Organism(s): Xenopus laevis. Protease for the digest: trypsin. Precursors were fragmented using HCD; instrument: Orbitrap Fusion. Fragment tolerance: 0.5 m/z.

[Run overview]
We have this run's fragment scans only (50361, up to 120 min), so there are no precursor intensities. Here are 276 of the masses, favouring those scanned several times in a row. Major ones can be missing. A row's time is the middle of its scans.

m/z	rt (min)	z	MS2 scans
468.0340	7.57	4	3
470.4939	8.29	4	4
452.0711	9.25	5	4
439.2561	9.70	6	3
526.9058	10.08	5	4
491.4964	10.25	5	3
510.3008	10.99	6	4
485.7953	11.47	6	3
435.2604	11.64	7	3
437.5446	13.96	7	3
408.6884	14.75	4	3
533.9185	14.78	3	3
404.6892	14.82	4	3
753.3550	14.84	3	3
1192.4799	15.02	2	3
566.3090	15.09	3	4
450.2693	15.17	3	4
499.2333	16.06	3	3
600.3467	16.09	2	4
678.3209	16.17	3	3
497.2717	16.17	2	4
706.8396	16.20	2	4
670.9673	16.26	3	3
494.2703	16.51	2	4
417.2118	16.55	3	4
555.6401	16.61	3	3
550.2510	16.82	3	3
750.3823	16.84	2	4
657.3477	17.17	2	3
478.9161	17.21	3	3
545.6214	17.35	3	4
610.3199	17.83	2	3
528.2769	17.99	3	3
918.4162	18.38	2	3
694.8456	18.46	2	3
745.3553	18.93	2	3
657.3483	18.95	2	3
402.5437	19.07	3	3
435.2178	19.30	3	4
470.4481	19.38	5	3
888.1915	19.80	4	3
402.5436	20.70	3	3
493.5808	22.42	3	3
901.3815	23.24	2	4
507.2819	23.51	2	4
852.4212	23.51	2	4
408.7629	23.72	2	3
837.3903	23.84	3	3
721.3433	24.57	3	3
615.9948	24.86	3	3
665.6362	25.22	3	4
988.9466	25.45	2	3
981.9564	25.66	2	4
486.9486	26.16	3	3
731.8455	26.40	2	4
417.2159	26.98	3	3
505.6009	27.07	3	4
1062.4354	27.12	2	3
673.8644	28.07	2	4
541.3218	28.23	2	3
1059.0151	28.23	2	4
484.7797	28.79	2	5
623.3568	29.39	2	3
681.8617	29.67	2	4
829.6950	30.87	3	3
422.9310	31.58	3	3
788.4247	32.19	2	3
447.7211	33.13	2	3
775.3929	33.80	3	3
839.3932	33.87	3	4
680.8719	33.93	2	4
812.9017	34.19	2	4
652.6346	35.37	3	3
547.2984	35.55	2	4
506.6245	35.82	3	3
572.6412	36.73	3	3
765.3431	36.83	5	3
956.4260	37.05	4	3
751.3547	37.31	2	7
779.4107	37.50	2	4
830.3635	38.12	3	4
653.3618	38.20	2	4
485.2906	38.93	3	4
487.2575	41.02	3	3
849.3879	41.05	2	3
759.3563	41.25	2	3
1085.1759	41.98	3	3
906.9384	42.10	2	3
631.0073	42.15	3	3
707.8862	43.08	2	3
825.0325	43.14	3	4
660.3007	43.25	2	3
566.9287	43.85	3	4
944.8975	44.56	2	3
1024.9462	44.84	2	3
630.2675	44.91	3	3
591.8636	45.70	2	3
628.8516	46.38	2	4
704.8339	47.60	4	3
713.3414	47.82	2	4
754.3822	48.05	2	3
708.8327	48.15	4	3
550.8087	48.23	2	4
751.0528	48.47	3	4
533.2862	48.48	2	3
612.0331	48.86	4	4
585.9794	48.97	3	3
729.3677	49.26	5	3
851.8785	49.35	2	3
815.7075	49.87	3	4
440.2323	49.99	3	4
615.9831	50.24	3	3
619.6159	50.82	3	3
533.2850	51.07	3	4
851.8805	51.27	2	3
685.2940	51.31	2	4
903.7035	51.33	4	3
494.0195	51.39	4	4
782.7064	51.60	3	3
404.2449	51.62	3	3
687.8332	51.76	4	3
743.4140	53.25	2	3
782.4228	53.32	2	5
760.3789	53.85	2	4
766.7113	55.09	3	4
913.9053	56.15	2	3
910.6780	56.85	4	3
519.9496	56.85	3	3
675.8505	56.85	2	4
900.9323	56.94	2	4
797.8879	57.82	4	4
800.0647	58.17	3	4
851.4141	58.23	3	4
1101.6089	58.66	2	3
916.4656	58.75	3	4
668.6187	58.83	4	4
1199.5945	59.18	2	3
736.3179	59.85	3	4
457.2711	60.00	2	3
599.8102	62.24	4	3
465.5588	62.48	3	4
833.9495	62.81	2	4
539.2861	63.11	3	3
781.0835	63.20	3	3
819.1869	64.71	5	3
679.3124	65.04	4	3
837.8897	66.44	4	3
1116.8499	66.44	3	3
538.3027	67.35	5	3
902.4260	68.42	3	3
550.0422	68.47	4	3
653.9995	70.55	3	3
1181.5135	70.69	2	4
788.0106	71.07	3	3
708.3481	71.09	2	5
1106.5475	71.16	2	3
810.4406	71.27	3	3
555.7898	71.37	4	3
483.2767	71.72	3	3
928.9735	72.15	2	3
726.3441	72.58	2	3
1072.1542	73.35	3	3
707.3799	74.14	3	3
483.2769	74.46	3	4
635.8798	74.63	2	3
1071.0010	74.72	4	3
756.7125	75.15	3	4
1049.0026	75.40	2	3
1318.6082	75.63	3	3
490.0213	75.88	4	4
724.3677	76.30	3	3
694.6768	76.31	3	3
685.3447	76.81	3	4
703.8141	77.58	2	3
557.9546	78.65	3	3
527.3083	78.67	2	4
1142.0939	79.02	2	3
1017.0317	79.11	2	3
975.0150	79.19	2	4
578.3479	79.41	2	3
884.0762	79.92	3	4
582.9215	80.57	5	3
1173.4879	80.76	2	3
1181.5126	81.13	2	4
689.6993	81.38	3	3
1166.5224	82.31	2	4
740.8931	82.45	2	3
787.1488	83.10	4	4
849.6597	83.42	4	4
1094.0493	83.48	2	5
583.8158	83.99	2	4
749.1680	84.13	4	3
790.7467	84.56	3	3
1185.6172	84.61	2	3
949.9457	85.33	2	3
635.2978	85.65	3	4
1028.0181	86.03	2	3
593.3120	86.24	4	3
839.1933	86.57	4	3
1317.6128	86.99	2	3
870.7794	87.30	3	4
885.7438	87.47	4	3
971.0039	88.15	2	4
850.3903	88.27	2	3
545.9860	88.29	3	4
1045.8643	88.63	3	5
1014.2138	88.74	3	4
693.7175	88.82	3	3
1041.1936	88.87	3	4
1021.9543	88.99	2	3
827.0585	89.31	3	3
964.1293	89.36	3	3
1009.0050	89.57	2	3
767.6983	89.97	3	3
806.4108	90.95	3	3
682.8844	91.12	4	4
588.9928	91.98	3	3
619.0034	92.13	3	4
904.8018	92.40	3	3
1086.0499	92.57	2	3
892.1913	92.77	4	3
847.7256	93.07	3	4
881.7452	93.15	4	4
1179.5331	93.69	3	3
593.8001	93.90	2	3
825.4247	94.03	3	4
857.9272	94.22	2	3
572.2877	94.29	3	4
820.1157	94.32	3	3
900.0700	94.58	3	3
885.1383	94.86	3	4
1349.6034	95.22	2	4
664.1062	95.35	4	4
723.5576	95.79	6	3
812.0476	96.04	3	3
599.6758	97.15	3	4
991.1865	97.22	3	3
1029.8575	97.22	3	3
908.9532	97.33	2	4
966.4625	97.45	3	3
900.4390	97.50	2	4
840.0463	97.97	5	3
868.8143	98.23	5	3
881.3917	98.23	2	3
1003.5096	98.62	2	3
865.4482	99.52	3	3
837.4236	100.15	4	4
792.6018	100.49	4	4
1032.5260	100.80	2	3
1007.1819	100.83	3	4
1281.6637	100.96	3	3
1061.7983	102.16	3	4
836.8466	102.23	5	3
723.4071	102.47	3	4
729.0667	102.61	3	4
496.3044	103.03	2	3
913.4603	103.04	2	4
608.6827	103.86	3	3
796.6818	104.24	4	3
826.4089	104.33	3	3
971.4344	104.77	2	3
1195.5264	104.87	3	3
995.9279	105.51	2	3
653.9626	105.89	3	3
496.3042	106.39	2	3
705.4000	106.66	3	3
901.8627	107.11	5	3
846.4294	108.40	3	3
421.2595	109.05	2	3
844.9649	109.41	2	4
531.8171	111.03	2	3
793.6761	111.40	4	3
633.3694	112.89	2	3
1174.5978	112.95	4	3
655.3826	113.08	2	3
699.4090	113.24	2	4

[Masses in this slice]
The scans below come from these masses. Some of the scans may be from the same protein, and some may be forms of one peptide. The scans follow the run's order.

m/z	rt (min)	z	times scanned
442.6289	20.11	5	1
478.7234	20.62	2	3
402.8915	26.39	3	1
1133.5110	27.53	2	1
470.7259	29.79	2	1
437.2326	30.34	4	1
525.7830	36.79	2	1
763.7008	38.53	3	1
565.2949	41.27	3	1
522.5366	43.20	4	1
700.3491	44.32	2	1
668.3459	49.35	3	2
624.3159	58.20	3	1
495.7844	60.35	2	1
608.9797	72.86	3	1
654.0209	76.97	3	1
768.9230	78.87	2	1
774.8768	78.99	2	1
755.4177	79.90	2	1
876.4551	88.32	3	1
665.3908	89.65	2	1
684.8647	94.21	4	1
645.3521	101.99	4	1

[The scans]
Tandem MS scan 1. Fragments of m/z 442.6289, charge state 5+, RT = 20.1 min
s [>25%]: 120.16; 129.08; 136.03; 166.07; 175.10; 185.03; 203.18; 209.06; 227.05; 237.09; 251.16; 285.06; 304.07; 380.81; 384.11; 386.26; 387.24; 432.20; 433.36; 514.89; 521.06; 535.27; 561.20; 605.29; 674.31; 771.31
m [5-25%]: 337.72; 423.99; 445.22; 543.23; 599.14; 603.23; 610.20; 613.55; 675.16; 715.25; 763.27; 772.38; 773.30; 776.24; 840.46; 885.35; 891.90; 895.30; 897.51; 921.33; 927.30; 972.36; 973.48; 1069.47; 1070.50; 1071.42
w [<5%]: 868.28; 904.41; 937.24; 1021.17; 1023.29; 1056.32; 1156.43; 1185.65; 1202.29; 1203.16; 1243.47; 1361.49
ID: VHFFTQDHKPSNPLEKER
Match probability: 0.99
Protein: Protein phosphatase 1A (ppm1a.S, Q8AVG2)
Assignments: {"120.16": "Imm-F", "175.10": "y1", "209.06": "a2", "237.09": "b2", "304.07": "y2", "337.72": "y5^2", "380.81": "b6^2 or b9^3", "384.11": "b3", "386.26": "y6^2", "432.20": "y3", "535.27": "y9^2", "543.23": "y4-H2O", "561.20": "y4", "599.14": "y10^2", "610.20": "b10-H2O^2", "674.31": "y5", "675.16": "y5 13C", "771.31": "y6", "772.38": "y6 13C", "885.35": "y7", "904.41": "y15-H2O^2", "972.36": "y8", "973.48": "y8 13C", "1069.47": "y9", "1070.50": "y9 13C"}

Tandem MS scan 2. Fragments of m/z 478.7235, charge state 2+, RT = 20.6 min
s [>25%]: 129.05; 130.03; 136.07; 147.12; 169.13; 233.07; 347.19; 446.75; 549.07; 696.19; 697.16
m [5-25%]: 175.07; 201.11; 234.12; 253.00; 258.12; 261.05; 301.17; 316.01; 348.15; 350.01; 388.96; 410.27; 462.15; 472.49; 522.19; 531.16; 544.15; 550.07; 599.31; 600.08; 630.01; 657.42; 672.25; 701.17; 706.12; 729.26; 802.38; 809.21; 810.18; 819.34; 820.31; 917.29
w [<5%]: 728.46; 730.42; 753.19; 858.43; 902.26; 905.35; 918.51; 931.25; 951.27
ID: M[+15.9949]IFSDAEK
Match probability: 0.99
Protein: Globin domain-containing protein (XELAEV_18045095mg, A0A974BZX8)
Assignments: {"129.05": "y1-H2O", "147.12": "y1", "233.07": "a2", "258.12": "y2-H2O", "261.05": "b2", "347.19": "y3", "462.15": "y4", "531.16": "y5-H2O", "549.07": "y5", "550.07": "y5 13C", "696.19": "y6", "697.16": "y6 13C", "809.21": "y7", "810.18": "b7"}

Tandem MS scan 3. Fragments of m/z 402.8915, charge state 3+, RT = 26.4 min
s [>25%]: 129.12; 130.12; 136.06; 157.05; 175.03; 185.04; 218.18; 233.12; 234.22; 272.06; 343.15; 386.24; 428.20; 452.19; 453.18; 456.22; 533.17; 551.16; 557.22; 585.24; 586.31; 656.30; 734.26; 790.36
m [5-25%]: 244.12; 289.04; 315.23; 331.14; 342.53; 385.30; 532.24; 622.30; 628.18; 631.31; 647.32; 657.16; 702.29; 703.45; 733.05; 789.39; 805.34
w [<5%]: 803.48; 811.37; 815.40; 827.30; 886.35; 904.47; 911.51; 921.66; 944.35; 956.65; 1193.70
ID: RSVIEAVYNR
Match probability: 0.99
Protein: Protein phosphatase 1A (ppm1a.S, Q8AVG2)
Assignments: {"129.12": "a1", "136.06": "Imm-Y", "157.05": "y1-H2O", "175.03": "y1", "244.12": "b2", "272.06": "y2-NH3", "289.04": "y2", "315.23": "a3", "343.15": "b3", "428.20": "a4", "452.19": "y3", "453.18": "y3 13C", "456.22": "b4", "533.17": "y4-H2O", "551.16": "y4", "585.24": "b5", "586.31": "b5 13C", "622.30": "y5", "656.30": "b6", "657.16": "b6 13C", "734.26": "y6-NH3"}

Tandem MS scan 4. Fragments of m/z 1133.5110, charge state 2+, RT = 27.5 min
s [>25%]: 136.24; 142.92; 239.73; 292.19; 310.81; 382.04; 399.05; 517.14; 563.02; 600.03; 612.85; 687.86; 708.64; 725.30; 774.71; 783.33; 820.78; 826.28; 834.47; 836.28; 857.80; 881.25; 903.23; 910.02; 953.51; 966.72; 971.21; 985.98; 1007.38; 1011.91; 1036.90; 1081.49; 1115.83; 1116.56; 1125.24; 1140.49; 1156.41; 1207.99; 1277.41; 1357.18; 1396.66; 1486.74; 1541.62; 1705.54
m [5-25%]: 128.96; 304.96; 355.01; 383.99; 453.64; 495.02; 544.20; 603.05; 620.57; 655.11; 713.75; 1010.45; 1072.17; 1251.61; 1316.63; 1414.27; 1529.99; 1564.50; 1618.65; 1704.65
ID: QQAAYYGQSLGQTQSHNQEQ
Match probability: 0.90
Protein: Far upstream element-binding protein 3 (fubp3.L, A0A8J1LFS0)
Assignments: {"128.96": "y1-H2O", "136.24": "Imm-Y", "382.04": "b4-NH3", "399.05": "b4", "544.20": "b5-H2O", "655.11": "y5", "725.30": "b6", "971.21": "y8", "1156.41": "y10", "1251.61": "y11-H2O", "1396.66": "b13", "1541.62": "y14", "1704.65": "y15"}

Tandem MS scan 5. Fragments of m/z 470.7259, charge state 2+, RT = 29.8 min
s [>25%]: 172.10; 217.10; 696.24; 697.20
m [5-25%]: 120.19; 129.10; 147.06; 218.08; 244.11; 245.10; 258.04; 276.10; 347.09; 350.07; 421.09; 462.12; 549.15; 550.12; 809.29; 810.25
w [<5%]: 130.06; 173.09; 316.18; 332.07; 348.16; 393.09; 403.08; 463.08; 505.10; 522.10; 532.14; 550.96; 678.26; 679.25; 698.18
Relative to scan 2, the neutral mass is about 16.00 Da lighter. Shared peaks include scan 2's y1, y3, y4, y5, y6 and y7. Shifted by that mass: that scan's b2 to 245.10.
ID: MIFSDAEK
Match probability: 0.99
Protein: Globin domain-containing protein (XELAEV_18045095mg, A0A974BZX8)
Assignments: {"120.19": "Imm-F", "129.10": "y1-H2O", "147.06": "y1", "217.10": "a2", "245.10": "b2", "258.04": "y2-H2O", "276.10": "y2", "347.09": "y3", "462.12": "y4", "463.08": "y4 13C", "532.14": "y5-NH3", "549.15": "y5", "678.26": "y6-H2O", "696.24": "y6", "697.20": "y6 13C", "809.29": "y7"}

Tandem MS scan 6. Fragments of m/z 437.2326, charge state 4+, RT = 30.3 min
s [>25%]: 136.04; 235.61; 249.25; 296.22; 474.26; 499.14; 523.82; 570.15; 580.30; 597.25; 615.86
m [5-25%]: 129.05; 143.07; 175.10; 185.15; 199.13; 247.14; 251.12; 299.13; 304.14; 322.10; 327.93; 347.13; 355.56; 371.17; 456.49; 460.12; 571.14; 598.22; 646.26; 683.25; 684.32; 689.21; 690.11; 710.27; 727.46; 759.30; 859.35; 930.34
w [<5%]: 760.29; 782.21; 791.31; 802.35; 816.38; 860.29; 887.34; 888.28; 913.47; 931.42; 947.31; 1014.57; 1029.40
ID: QYSHALVAGIDRYPR
Match probability: 0.99
Protein: 60S ribosomal protein L27 (rpl27.L, A0A1L8ETY8)
Assignments: {"136.04": "Imm-Y", "175.10": "y1", "296.22": "y4^2", "474.26": "y8^2", "499.14": "b4-NH3", "523.82": "y9^2", "580.30": "y10^2", "615.86": "y11^2", "683.25": "b6-NH3", "689.21": "y5-NH3", "690.11": "y5-NH3 13C", "802.35": "y6-NH3", "859.35": "y7-NH3", "860.29": "y7-NH3 13C"}

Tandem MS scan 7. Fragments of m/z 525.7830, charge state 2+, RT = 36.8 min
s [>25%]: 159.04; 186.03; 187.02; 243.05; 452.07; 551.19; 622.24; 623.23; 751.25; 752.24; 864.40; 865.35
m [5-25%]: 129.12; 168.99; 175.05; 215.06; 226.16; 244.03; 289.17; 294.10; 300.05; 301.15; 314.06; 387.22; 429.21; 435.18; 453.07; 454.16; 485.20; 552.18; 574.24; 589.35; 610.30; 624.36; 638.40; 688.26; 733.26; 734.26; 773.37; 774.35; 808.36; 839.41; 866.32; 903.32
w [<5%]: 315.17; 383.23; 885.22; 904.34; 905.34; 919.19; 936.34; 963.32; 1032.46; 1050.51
Relative to scan 3, this peptide measures about 156.10 Da lighter. Recurring here: that scan's y1, y2, y3, y4 and y5. Shifted by that mass: that scan's b3 to 187.02 (b2 here), b4 to 300.05 (b3 here), b5 to 429.21 (b4 here).
ID: SVIEAVYNR
Match probability: 0.99
Protein: Protein phosphatase 1A (ppm1a.S, Q8AVG2)
Assignments: {"159.04": "a2", "168.99": "b2-H2O", "175.05": "y1", "187.02": "b2", "289.17": "y2", "300.05": "b3", "429.21": "b4", "435.18": "y3-NH3", "452.07": "y3", "551.19": "y4", "622.24": "y5", "623.23": "y5 13C", "733.26": "y6-H2O", "751.25": "y6", "752.24": "y6 13C", "864.40": "y7", "963.32": "y8"}

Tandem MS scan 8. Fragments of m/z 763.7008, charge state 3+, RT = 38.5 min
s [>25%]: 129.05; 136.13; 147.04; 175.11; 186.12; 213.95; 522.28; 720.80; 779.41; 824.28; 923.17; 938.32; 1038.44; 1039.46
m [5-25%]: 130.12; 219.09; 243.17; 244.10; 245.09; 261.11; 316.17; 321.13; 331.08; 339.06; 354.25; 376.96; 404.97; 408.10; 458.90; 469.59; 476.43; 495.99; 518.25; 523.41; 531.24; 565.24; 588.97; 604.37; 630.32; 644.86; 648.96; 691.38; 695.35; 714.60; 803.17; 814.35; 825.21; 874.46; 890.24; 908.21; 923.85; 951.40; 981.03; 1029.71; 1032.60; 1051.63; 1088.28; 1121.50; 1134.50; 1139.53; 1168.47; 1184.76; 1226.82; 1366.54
ID: NVDDGTSDRQYSHALVAGIDR
Match probability: 0.95
Protein: 60S ribosomal protein L27 (rpl27.L, A0A1L8ETY8)
Assignments: {"175.11": "y1", "186.12": "a2", "213.95": "b2", "495.99": "y13^3", "531.24": "y5", "630.32": "y6", "814.35": "y8", "923.85": "y17^2", "951.40": "y9", "981.03": "y18^2", "1038.44": "y10 or y19^2", "1088.28": "b10 or y20^2"}

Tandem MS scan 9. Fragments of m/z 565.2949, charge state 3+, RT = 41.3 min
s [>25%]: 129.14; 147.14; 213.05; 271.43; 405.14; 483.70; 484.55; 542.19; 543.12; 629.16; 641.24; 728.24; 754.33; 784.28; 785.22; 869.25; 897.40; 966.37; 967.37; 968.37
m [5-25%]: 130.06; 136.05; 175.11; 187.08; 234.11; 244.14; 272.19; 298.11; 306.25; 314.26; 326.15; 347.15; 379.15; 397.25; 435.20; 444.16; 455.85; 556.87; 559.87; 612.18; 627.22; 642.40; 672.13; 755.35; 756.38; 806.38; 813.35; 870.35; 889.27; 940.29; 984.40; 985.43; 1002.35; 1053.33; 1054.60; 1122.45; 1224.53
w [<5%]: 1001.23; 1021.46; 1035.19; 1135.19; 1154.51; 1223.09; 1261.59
ID: KQGEEGVPDLVHVMR
Match probability: 0.99
Protein: Protein phosphatase 1A (ppm1a.S, Q8AVG2)
Assignments: {"129.14": "b2^2", "175.11": "y1", "405.14": "y3", "435.20": "y7^2", "483.70": "y8^2", "542.19": "y4", "612.18": "b6-NH3", "629.16": "b6", "641.24": "y5", "728.24": "b7", "754.33": "y6", "869.25": "y7", "870.35": "y7 13C", "940.29": "b9", "966.37": "y8", "967.37": "y8 13C", "1053.33": "b10", "1122.45": "y10", "1261.59": "a12"}

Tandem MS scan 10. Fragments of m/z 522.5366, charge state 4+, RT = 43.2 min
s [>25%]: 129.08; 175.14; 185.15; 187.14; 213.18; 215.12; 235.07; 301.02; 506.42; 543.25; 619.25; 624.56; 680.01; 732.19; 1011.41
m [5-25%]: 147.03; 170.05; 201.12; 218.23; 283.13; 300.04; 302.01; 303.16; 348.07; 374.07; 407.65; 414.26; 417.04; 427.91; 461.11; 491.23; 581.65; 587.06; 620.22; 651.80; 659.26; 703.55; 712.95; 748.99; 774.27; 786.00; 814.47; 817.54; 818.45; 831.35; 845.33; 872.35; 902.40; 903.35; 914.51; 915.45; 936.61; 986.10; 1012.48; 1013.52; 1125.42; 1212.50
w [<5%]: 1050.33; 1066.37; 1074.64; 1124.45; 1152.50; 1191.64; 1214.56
ID: TLASENIPHLPPGGELASKR
Match probability: 0.99
Protein: Protein phosphatase 1A (ppm1a.S, Q8AVG2)
Assignments: {"175.14": "y1", "187.14": "a2", "215.12": "b2", "303.16": "y2", "461.11": "y4", "506.42": "y10^2", "680.01": "y13^2", "703.55": "y6", "817.54": "y8", "914.51": "y9", "1011.41": "y10", "1012.48": "y10 13C", "1124.45": "y11"}

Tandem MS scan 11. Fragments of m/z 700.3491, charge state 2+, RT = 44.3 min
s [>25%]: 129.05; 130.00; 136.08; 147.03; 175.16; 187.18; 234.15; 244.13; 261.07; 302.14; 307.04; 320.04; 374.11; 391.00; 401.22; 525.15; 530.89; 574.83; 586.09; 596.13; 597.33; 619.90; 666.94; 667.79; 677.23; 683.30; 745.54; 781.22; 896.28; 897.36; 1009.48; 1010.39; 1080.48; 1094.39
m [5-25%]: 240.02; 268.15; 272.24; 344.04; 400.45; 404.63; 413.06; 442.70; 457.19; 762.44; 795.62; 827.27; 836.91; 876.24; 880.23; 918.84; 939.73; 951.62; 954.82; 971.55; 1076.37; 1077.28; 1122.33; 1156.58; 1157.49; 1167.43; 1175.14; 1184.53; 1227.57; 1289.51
ID: ATFALDNAAYQSK
Match probability: 0.99
Protein: Intraflagellar transport protein 70A (ift70a, Q6INU8)
Assignments: {"129.05": "y1-H2O", "136.08": "Imm-Y", "147.03": "y1", "234.15": "y2", "302.14": "b3-H2O", "320.04": "b3", "344.04": "y3-H2O", "391.00": "b4", "525.15": "y4", "596.13": "y5", "666.94": "y6", "781.22": "y7", "896.28": "y8", "1009.48": "y9", "1010.39": "y9 13C", "1080.48": "y10", "1227.57": "y11"}

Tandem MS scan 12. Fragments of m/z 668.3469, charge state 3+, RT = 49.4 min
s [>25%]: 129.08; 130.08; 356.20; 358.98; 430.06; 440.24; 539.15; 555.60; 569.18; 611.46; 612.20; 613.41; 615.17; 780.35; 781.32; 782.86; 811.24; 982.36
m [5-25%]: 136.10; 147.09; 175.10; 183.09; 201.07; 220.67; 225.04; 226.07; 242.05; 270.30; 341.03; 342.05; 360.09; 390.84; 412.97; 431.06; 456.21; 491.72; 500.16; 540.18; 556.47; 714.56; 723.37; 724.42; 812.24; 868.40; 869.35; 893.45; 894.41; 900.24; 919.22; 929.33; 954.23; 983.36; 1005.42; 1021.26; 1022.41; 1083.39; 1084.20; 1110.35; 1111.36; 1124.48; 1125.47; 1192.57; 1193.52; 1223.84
ID: RPMDDPVGNQLGALVHQR
Match probability: 0.99
Protein: Far upstream element-binding protein 3 (fubp3.L, A0A8J1LFS0)
Assignments: {"129.08": "a1", "175.10": "y1", "220.67": "y3^2", "226.07": "a2", "270.30": "y4^2", "390.84": "y7^2", "440.24": "y3", "491.72": "b9^2", "500.16": "b4", "539.15": "y4", "555.60": "b10^2", "612.20": "b11^2", "615.17": "b5", "723.37": "y6", "780.35": "y7", "781.32": "y7 13C", "782.86": "b15^2", "811.24": "b7", "868.40": "b8", "869.35": "b8 13C", "893.45": "y8", "982.36": "b9", "983.36": "b9 13C", "1110.35": "b10", "1111.36": "b10 13C", "1192.57": "y11", "1193.52": "y11 13C"}

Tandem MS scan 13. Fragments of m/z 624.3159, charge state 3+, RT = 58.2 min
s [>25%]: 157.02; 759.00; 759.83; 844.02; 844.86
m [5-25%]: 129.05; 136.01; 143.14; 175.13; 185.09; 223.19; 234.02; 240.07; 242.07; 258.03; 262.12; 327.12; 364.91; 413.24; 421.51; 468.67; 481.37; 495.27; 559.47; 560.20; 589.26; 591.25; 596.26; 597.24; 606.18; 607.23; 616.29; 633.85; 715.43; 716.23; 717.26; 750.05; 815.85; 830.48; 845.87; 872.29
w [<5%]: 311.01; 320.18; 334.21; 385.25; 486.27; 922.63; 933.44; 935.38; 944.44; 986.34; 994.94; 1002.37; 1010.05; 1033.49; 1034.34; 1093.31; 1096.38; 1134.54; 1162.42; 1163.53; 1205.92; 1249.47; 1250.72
ID: AIGISYSQDTEDRIFR
Match probability: 0.99
Protein: Alkylglycerone-phosphate synthase (agps.L, Q6DFB5)
Assignments: {"136.01": "Imm-Y", "157.02": "a2 or y1-H2O", "175.13": "y1", "185.09": "b2", "242.07": "b3", "468.67": "b9^2 or y7^2", "591.25": "y4", "633.85": "y10^2", "715.43": "y11^2", "750.05": "y12-H2O^2", "759.00": "y12^2", "815.85": "y13^2", "844.02": "y14^2", "935.38": "b9", "1033.49": "y8-H2O"}

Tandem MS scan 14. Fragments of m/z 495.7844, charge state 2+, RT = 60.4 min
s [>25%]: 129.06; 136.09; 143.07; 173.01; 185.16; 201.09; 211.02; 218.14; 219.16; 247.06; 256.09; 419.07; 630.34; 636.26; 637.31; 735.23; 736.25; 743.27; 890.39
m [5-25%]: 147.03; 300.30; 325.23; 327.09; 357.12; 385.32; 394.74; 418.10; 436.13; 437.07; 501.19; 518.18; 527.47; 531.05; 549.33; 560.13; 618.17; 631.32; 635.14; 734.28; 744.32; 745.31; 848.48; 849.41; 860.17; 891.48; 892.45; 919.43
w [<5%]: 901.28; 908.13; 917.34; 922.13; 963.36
ID: AAIVSLW[+31.9898]AK
Match probability: 0.90
Protein: Globin domain-containing protein (XELAEV_18045095mg, A0A974BZX8)
Assignments: {"129.06": "y1-H2O", "143.07": "b2", "147.03": "y1", "201.09": "y2-NH3", "218.14": "y2", "256.09": "b3", "418.10": "y3-H2O", "436.13": "y3", "549.33": "y4", "636.26": "y5", "637.31": "y5 13C", "735.23": "y6", "736.25": "y6 13C", "848.48": "y7", "849.41": "y7 13C", "919.43": "y8"}

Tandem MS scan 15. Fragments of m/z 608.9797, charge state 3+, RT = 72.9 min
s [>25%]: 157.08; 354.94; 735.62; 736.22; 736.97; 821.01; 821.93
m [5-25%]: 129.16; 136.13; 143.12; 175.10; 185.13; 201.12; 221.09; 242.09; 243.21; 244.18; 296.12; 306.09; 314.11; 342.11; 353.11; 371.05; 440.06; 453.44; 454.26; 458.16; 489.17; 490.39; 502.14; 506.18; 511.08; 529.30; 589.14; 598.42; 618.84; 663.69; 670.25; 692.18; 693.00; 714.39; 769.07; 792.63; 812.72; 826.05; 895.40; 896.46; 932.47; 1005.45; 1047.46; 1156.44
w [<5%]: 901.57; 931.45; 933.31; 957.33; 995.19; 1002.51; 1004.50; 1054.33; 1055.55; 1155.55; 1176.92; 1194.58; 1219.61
ID: AIGISFSQDAEDRIFR
Match probability: 0.99
Protein: a variant or close relative of Alkylglycerone-phosphate synthase (agps.L, Q6DFB5)
Assignments: {"157.08": "a2 or y1-H2O", "175.10": "y1", "185.13": "b2", "242.09": "b3", "296.12": "y4^2", "354.94": "b4", "511.08": "y8^2", "589.14": "b6", "618.84": "y10^2", "692.18": "y11^2", "736.22": "y12^2", "792.63": "y13^2", "821.01": "y14^2", "826.05": "b15^2", "1004.50": "y8-NH3", "1219.61": "y10-NH3"}

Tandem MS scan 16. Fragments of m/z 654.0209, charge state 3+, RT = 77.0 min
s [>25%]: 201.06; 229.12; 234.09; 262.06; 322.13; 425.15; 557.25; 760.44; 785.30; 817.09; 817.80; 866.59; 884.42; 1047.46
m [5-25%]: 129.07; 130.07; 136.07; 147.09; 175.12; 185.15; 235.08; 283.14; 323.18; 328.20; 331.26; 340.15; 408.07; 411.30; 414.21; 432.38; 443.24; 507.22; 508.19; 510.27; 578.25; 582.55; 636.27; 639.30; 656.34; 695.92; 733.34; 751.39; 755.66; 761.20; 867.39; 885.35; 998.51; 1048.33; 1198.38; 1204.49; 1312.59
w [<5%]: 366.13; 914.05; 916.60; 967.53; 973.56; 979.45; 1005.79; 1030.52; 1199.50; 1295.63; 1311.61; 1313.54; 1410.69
ID: DLVLEIIREKDQADFR
Match probability: 0.99
Protein: Far upstream element-binding protein 3 (fubp3.L, A0A8J1LFS0)
Assignments: {"175.12": "y1", "201.06": "a2", "229.12": "b2", "322.13": "y2", "328.20": "b3", "636.27": "y5", "639.30": "y10^2", "695.92": "y11^2", "733.34": "y6-H2O", "751.39": "y6", "760.44": "y12^2", "817.09": "y13^2", "866.59": "y14^2", "884.42": "b15-H2O^2", "914.05": "y15-H2O^2"}

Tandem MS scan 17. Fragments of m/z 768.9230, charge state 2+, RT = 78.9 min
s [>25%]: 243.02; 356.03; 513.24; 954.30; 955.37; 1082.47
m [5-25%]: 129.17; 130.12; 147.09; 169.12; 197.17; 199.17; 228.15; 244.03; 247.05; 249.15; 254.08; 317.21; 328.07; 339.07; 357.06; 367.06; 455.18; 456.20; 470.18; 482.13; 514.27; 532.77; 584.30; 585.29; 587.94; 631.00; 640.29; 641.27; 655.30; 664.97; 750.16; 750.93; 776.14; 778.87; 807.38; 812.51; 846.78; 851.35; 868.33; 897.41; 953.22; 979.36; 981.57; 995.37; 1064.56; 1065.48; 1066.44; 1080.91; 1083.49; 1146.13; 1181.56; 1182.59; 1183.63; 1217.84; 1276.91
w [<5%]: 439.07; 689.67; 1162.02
ID: [+42.0106]-AELVQGQNAAPVGIK
Match probability: 0.99
Protein: Far upstream element-binding protein 3 (fubp3.L, A0A8J1LFS0)
Assignments: {"147.09": "y1", "243.02": "b2", "317.21": "y3", "328.07": "a3", "339.07": "b3-NH3", "356.03": "b3", "357.06": "b3 13C", "455.18": "b4", "456.20": "b4 13C", "513.24": "y5", "514.27": "y5 13C", "584.30": "y6", "585.29": "y6 13C", "640.29": "b6", "655.30": "y7", "897.41": "y9", "954.30": "y10", "955.37": "y10 13C", "1064.56": "y11-H2O", "1065.48": "y11-NH3", "1066.44": "y11-NH3 13C", "1082.47": "y11", "1083.49": "y11 13C", "1181.56": "y12"}

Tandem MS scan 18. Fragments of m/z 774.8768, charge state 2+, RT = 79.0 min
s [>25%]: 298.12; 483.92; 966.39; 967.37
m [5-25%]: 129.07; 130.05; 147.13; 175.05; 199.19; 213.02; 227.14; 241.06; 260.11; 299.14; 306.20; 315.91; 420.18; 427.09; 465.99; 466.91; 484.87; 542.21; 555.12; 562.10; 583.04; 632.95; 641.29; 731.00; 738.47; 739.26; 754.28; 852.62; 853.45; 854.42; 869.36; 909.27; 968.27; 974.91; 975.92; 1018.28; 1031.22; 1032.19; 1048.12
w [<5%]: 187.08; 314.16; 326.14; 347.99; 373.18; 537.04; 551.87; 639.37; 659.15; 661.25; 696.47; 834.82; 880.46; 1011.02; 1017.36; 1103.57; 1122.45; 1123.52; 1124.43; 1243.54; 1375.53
Relative to scan 9, this peptide measures about 145.12 Da lighter. Shared peaks include that scan's y1, y4, y5, y6, y7, y8 and y10. Moved by the same mass: that scan's b7 to 583.04 (b6 here).
ID: [-17.0265]-QGEEGVPDLVHVMR
Match probability: 0.99
Protein: Protein phosphatase 1A (ppm1a.S, Q8AVG2)
Assignments: {"175.05": "y1", "298.12": "b3", "306.20": "y2", "427.09": "b4", "465.99": "b5-H2O", "483.92": "y8^2 or b5", "542.21": "y4", "555.12": "a6", "583.04": "b6", "641.29": "y5", "754.28": "y6", "869.36": "y7", "966.39": "y8", "967.37": "y8 13C", "1122.45": "y10", "1243.54": "b12"}

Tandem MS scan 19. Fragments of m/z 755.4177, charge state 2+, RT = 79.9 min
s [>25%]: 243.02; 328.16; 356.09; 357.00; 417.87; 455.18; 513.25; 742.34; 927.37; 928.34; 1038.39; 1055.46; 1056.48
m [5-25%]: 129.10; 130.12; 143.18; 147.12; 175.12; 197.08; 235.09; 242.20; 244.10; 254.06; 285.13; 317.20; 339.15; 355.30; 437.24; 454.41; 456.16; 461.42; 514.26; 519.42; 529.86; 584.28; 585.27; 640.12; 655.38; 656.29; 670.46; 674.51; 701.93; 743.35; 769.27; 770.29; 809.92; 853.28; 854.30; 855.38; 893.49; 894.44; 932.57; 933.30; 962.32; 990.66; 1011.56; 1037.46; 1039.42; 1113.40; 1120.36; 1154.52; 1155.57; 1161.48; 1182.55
ID: [+42.0106]-AELVQGQSAAPVGIK
Match probability: 0.99
Protein: a variant or close relative of Far upstream element-binding protein 3 (fubp3.L, A0A8J1LFS0)
Assignments: {"129.10": "y1-H2O", "147.12": "y1", "242.20": "y2-H2O", "243.02": "b2", "317.20": "y3", "328.16": "a3 or y7^2", "356.09": "b3", "357.00": "b3 13C", "437.24": "b4-H2O", "455.18": "b4", "456.16": "b4 13C", "513.25": "y5", "514.26": "y5 13C", "584.28": "y6", "585.27": "y6 13C", "640.12": "b6", "655.38": "y7", "742.34": "y8", "743.35": "y8 13C", "927.37": "y10", "928.34": "y10 13C", "1037.46": "y11-H2O", "1055.46": "y11", "1056.48": "y11 13C", "1154.52": "y12"}

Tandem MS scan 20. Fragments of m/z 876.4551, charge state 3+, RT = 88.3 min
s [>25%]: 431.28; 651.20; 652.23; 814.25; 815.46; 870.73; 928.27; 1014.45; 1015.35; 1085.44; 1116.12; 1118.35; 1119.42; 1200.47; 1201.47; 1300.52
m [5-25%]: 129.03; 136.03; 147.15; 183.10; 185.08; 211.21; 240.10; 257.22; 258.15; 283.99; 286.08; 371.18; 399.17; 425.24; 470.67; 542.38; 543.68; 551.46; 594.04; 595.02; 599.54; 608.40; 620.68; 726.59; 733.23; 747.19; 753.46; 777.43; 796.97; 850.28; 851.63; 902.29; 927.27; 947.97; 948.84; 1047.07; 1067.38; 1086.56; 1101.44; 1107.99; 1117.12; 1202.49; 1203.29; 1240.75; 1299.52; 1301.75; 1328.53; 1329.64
ID: IDGIPHLNNSGPLVDASLYGYGVQK
Match probability: 0.99
Protein: Far upstream element-binding protein 3 (fubp3.L, A0A8J1LFS0)
Assignments: {"129.03": "y1-H2O", "136.03": "Imm-Y", "147.15": "y1", "286.08": "b3", "399.17": "b4", "431.28": "y4", "608.40": "b12^2", "651.20": "y6", "652.23": "y6 13C", "814.25": "y7", "927.27": "y8", "1014.45": "y9", "1085.44": "y10", "1086.56": "y10 13C", "1101.44": "b11-NH3", "1118.35": "b11", "1119.42": "b11 13C", "1200.47": "y11", "1201.47": "y11 13C", "1299.52": "y12", "1328.53": "b13"}

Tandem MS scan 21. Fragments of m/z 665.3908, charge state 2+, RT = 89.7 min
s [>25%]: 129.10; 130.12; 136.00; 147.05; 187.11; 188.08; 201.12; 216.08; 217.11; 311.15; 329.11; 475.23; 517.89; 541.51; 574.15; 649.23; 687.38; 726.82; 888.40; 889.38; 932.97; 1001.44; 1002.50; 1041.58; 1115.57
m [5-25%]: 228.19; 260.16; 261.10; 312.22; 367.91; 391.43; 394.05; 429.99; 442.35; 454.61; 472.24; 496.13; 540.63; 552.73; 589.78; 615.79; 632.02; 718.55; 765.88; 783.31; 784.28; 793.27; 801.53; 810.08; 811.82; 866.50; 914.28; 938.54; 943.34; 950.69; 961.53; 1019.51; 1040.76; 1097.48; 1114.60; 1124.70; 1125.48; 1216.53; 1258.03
ID: NTLLSNLVSQLK
Match probability: 0.99
Protein: E3 ubiquitin/ISG15 ligase TRIM25 isoform X1 (trim25.S, A0A1L8END8)
Assignments: {"129.10": "y1-H2O", "147.05": "y1", "188.08": "a2", "216.08": "b2", "260.16": "y2", "311.15": "b3-H2O", "329.11": "b3", "442.35": "b4", "475.23": "y4", "574.15": "y5", "687.38": "y6", "801.53": "y7", "888.40": "y8", "889.38": "y8 13C", "1001.44": "y9", "1114.60": "y10"}

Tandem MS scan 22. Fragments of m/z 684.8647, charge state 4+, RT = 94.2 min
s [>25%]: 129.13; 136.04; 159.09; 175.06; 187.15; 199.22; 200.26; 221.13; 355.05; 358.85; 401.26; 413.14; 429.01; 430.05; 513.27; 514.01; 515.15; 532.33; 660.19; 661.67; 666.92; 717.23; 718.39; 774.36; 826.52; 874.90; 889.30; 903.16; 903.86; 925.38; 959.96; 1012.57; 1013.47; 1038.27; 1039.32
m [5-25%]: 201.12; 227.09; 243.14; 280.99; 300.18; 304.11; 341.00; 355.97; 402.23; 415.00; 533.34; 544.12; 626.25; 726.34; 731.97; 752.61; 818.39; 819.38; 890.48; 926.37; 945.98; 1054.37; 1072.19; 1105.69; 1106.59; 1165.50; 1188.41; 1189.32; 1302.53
ID: ILWIDEKNLTAHIEAGITGQDLER as its M+1 isotope
Match probability: 0.98
Protein: Alkylglycerone-phosphate synthase (agps.L, Q6DFB5)
Assignments: {"159.09": "Imm-W", "175.06": "y1", "199.22": "a2", "227.09": "b2", "304.11": "y2", "413.14": "b3", "532.33": "y4", "533.34": "y4 13C", "660.19": "y5", "717.23": "y6", "718.39": "y6 13C", "774.36": "b13^2", "818.39": "y7", "874.90": "b15^2 or y23^3", "903.16": "b16^2", "959.96": "b17^2", "1012.57": "b8", "1105.69": "y20^2", "1188.41": "y11"}

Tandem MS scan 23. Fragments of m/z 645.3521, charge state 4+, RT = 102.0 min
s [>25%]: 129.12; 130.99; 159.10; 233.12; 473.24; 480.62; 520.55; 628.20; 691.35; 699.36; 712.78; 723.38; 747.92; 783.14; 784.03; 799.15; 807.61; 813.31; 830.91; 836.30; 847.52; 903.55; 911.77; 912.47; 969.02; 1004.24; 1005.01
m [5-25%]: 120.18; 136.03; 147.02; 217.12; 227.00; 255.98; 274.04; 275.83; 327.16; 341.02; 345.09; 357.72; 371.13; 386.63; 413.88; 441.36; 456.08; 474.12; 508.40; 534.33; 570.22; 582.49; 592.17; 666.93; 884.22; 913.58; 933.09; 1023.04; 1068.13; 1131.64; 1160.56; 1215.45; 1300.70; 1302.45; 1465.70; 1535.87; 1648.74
ID: ASADVKALGAEALERLFLSYPQTK
Match probability: 0.99
Protein: Globin domain-containing protein (XELAEV_18045095mg, A0A974BZX8)
Assignments: {"120.18": "Imm-F", "129.12": "y1-H2O", "130.99": "a2", "136.03": "Imm-Y", "147.02": "y1", "159.10": "b2", "327.16": "b4-H2O", "345.09": "b4", "473.24": "y4", "474.12": "y4 13C", "691.35": "y11^2", "712.78": "y19^3", "723.38": "y6", "747.92": "y12^2", "783.14": "y13^2", "807.61": "y22^3", "813.31": "b9", "836.30": "y7", "912.47": "y16^2", "969.02": "y17^2", "1004.24": "y18^2", "1068.13": "y19^2", "1465.70": "b15-NH3"}

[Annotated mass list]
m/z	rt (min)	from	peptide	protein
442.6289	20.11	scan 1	VHFFTQDHKPSNPLEKER	ppm1a.S
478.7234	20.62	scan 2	M[+15.9949]IFSDAEK	Globin domain-containing protein (A0A974BZX8)
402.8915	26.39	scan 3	RSVIEAVYNR	ppm1a.S
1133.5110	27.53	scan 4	QQAAYYGQSLGQTQSHNQEQ	fubp3.L
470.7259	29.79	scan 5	MIFSDAEK	Globin domain-containing protein (A0A974BZX8)
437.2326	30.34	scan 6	QYSHALVAGIDRYPR	rpl27.L
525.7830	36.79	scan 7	SVIEAVYNR	ppm1a.S
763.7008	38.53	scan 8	NVDDGTSDRQYSHALVAGIDR	rpl27.L
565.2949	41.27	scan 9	KQGEEGVPDLVHVMR	ppm1a.S
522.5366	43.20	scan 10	TLASENIPHLPPGGELASKR	ppm1a.S
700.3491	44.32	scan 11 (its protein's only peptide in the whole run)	ATFALDNAAYQSK	ift70a (rests on one peptide)
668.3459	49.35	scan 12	RPMDDPVGNQLGALVHQR	fubp3.L
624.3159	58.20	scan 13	AIGISYSQDTEDRIFR	agps.L
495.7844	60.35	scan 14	AAIVSLW[+31.9898]AK	Globin domain-containing protein (A0A974BZX8)
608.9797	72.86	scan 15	AIGISFSQDAEDRIFR	a variant or close relative of agps.L
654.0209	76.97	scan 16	DLVLEIIREKDQADFR	fubp3.L
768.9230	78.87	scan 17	[+42.0106]-AELVQGQNAAPVGIK	fubp3.L
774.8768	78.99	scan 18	[-17.0265]-QGEEGVPDLVHVMR	ppm1a.S
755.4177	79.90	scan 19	[+42.0106]-AELVQGQSAAPVGIK	a variant or close relative of fubp3.L
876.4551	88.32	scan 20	IDGIPHLNNSGPLVDASLYGYGVQK	fubp3.L
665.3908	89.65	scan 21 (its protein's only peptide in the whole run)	NTLLSNLVSQLK	trim25.S (rests on one peptide)
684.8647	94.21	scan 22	ILWIDEKNLTAHIEAGITGQDLER as its M+1 isotope	agps.L
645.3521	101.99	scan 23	ASADVKALGAEALERLFLSYPQTK	Globin domain-containing protein (A0A974BZX8)

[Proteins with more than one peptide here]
- Scans 1, 3, 7, 9, 10 and 18: 6 peptides of Protein phosphatase 1A (ppm1a.S, Q8AVG2). These scans cover residues 157-174 and 322-365 of its 383 residues.
- Scans 2, 5, 14 and 23: 3 peptides of Globin domain-containing protein (XELAEV_18045095mg, A0A974BZX8). These scans cover residues 1-41 of its 139 residues.
- Scans 4, 12, 16, 17, 19 and 20: 6 peptides of Far upstream element-binding protein 3 (fubp3.L, A0A8J1LFS0) or of its close relatives.
- Scans 6 and 8: 2 peptides of 60S ribosomal protein L27 (rpl27.L, A0A1L8ETY8). These scans cover residues 28-51 of its 136 residues.
- Scans 13, 15 and 22: 3 peptides of Alkylglycerone-phosphate synthase (agps.L, Q6DFB5) or of its close relatives.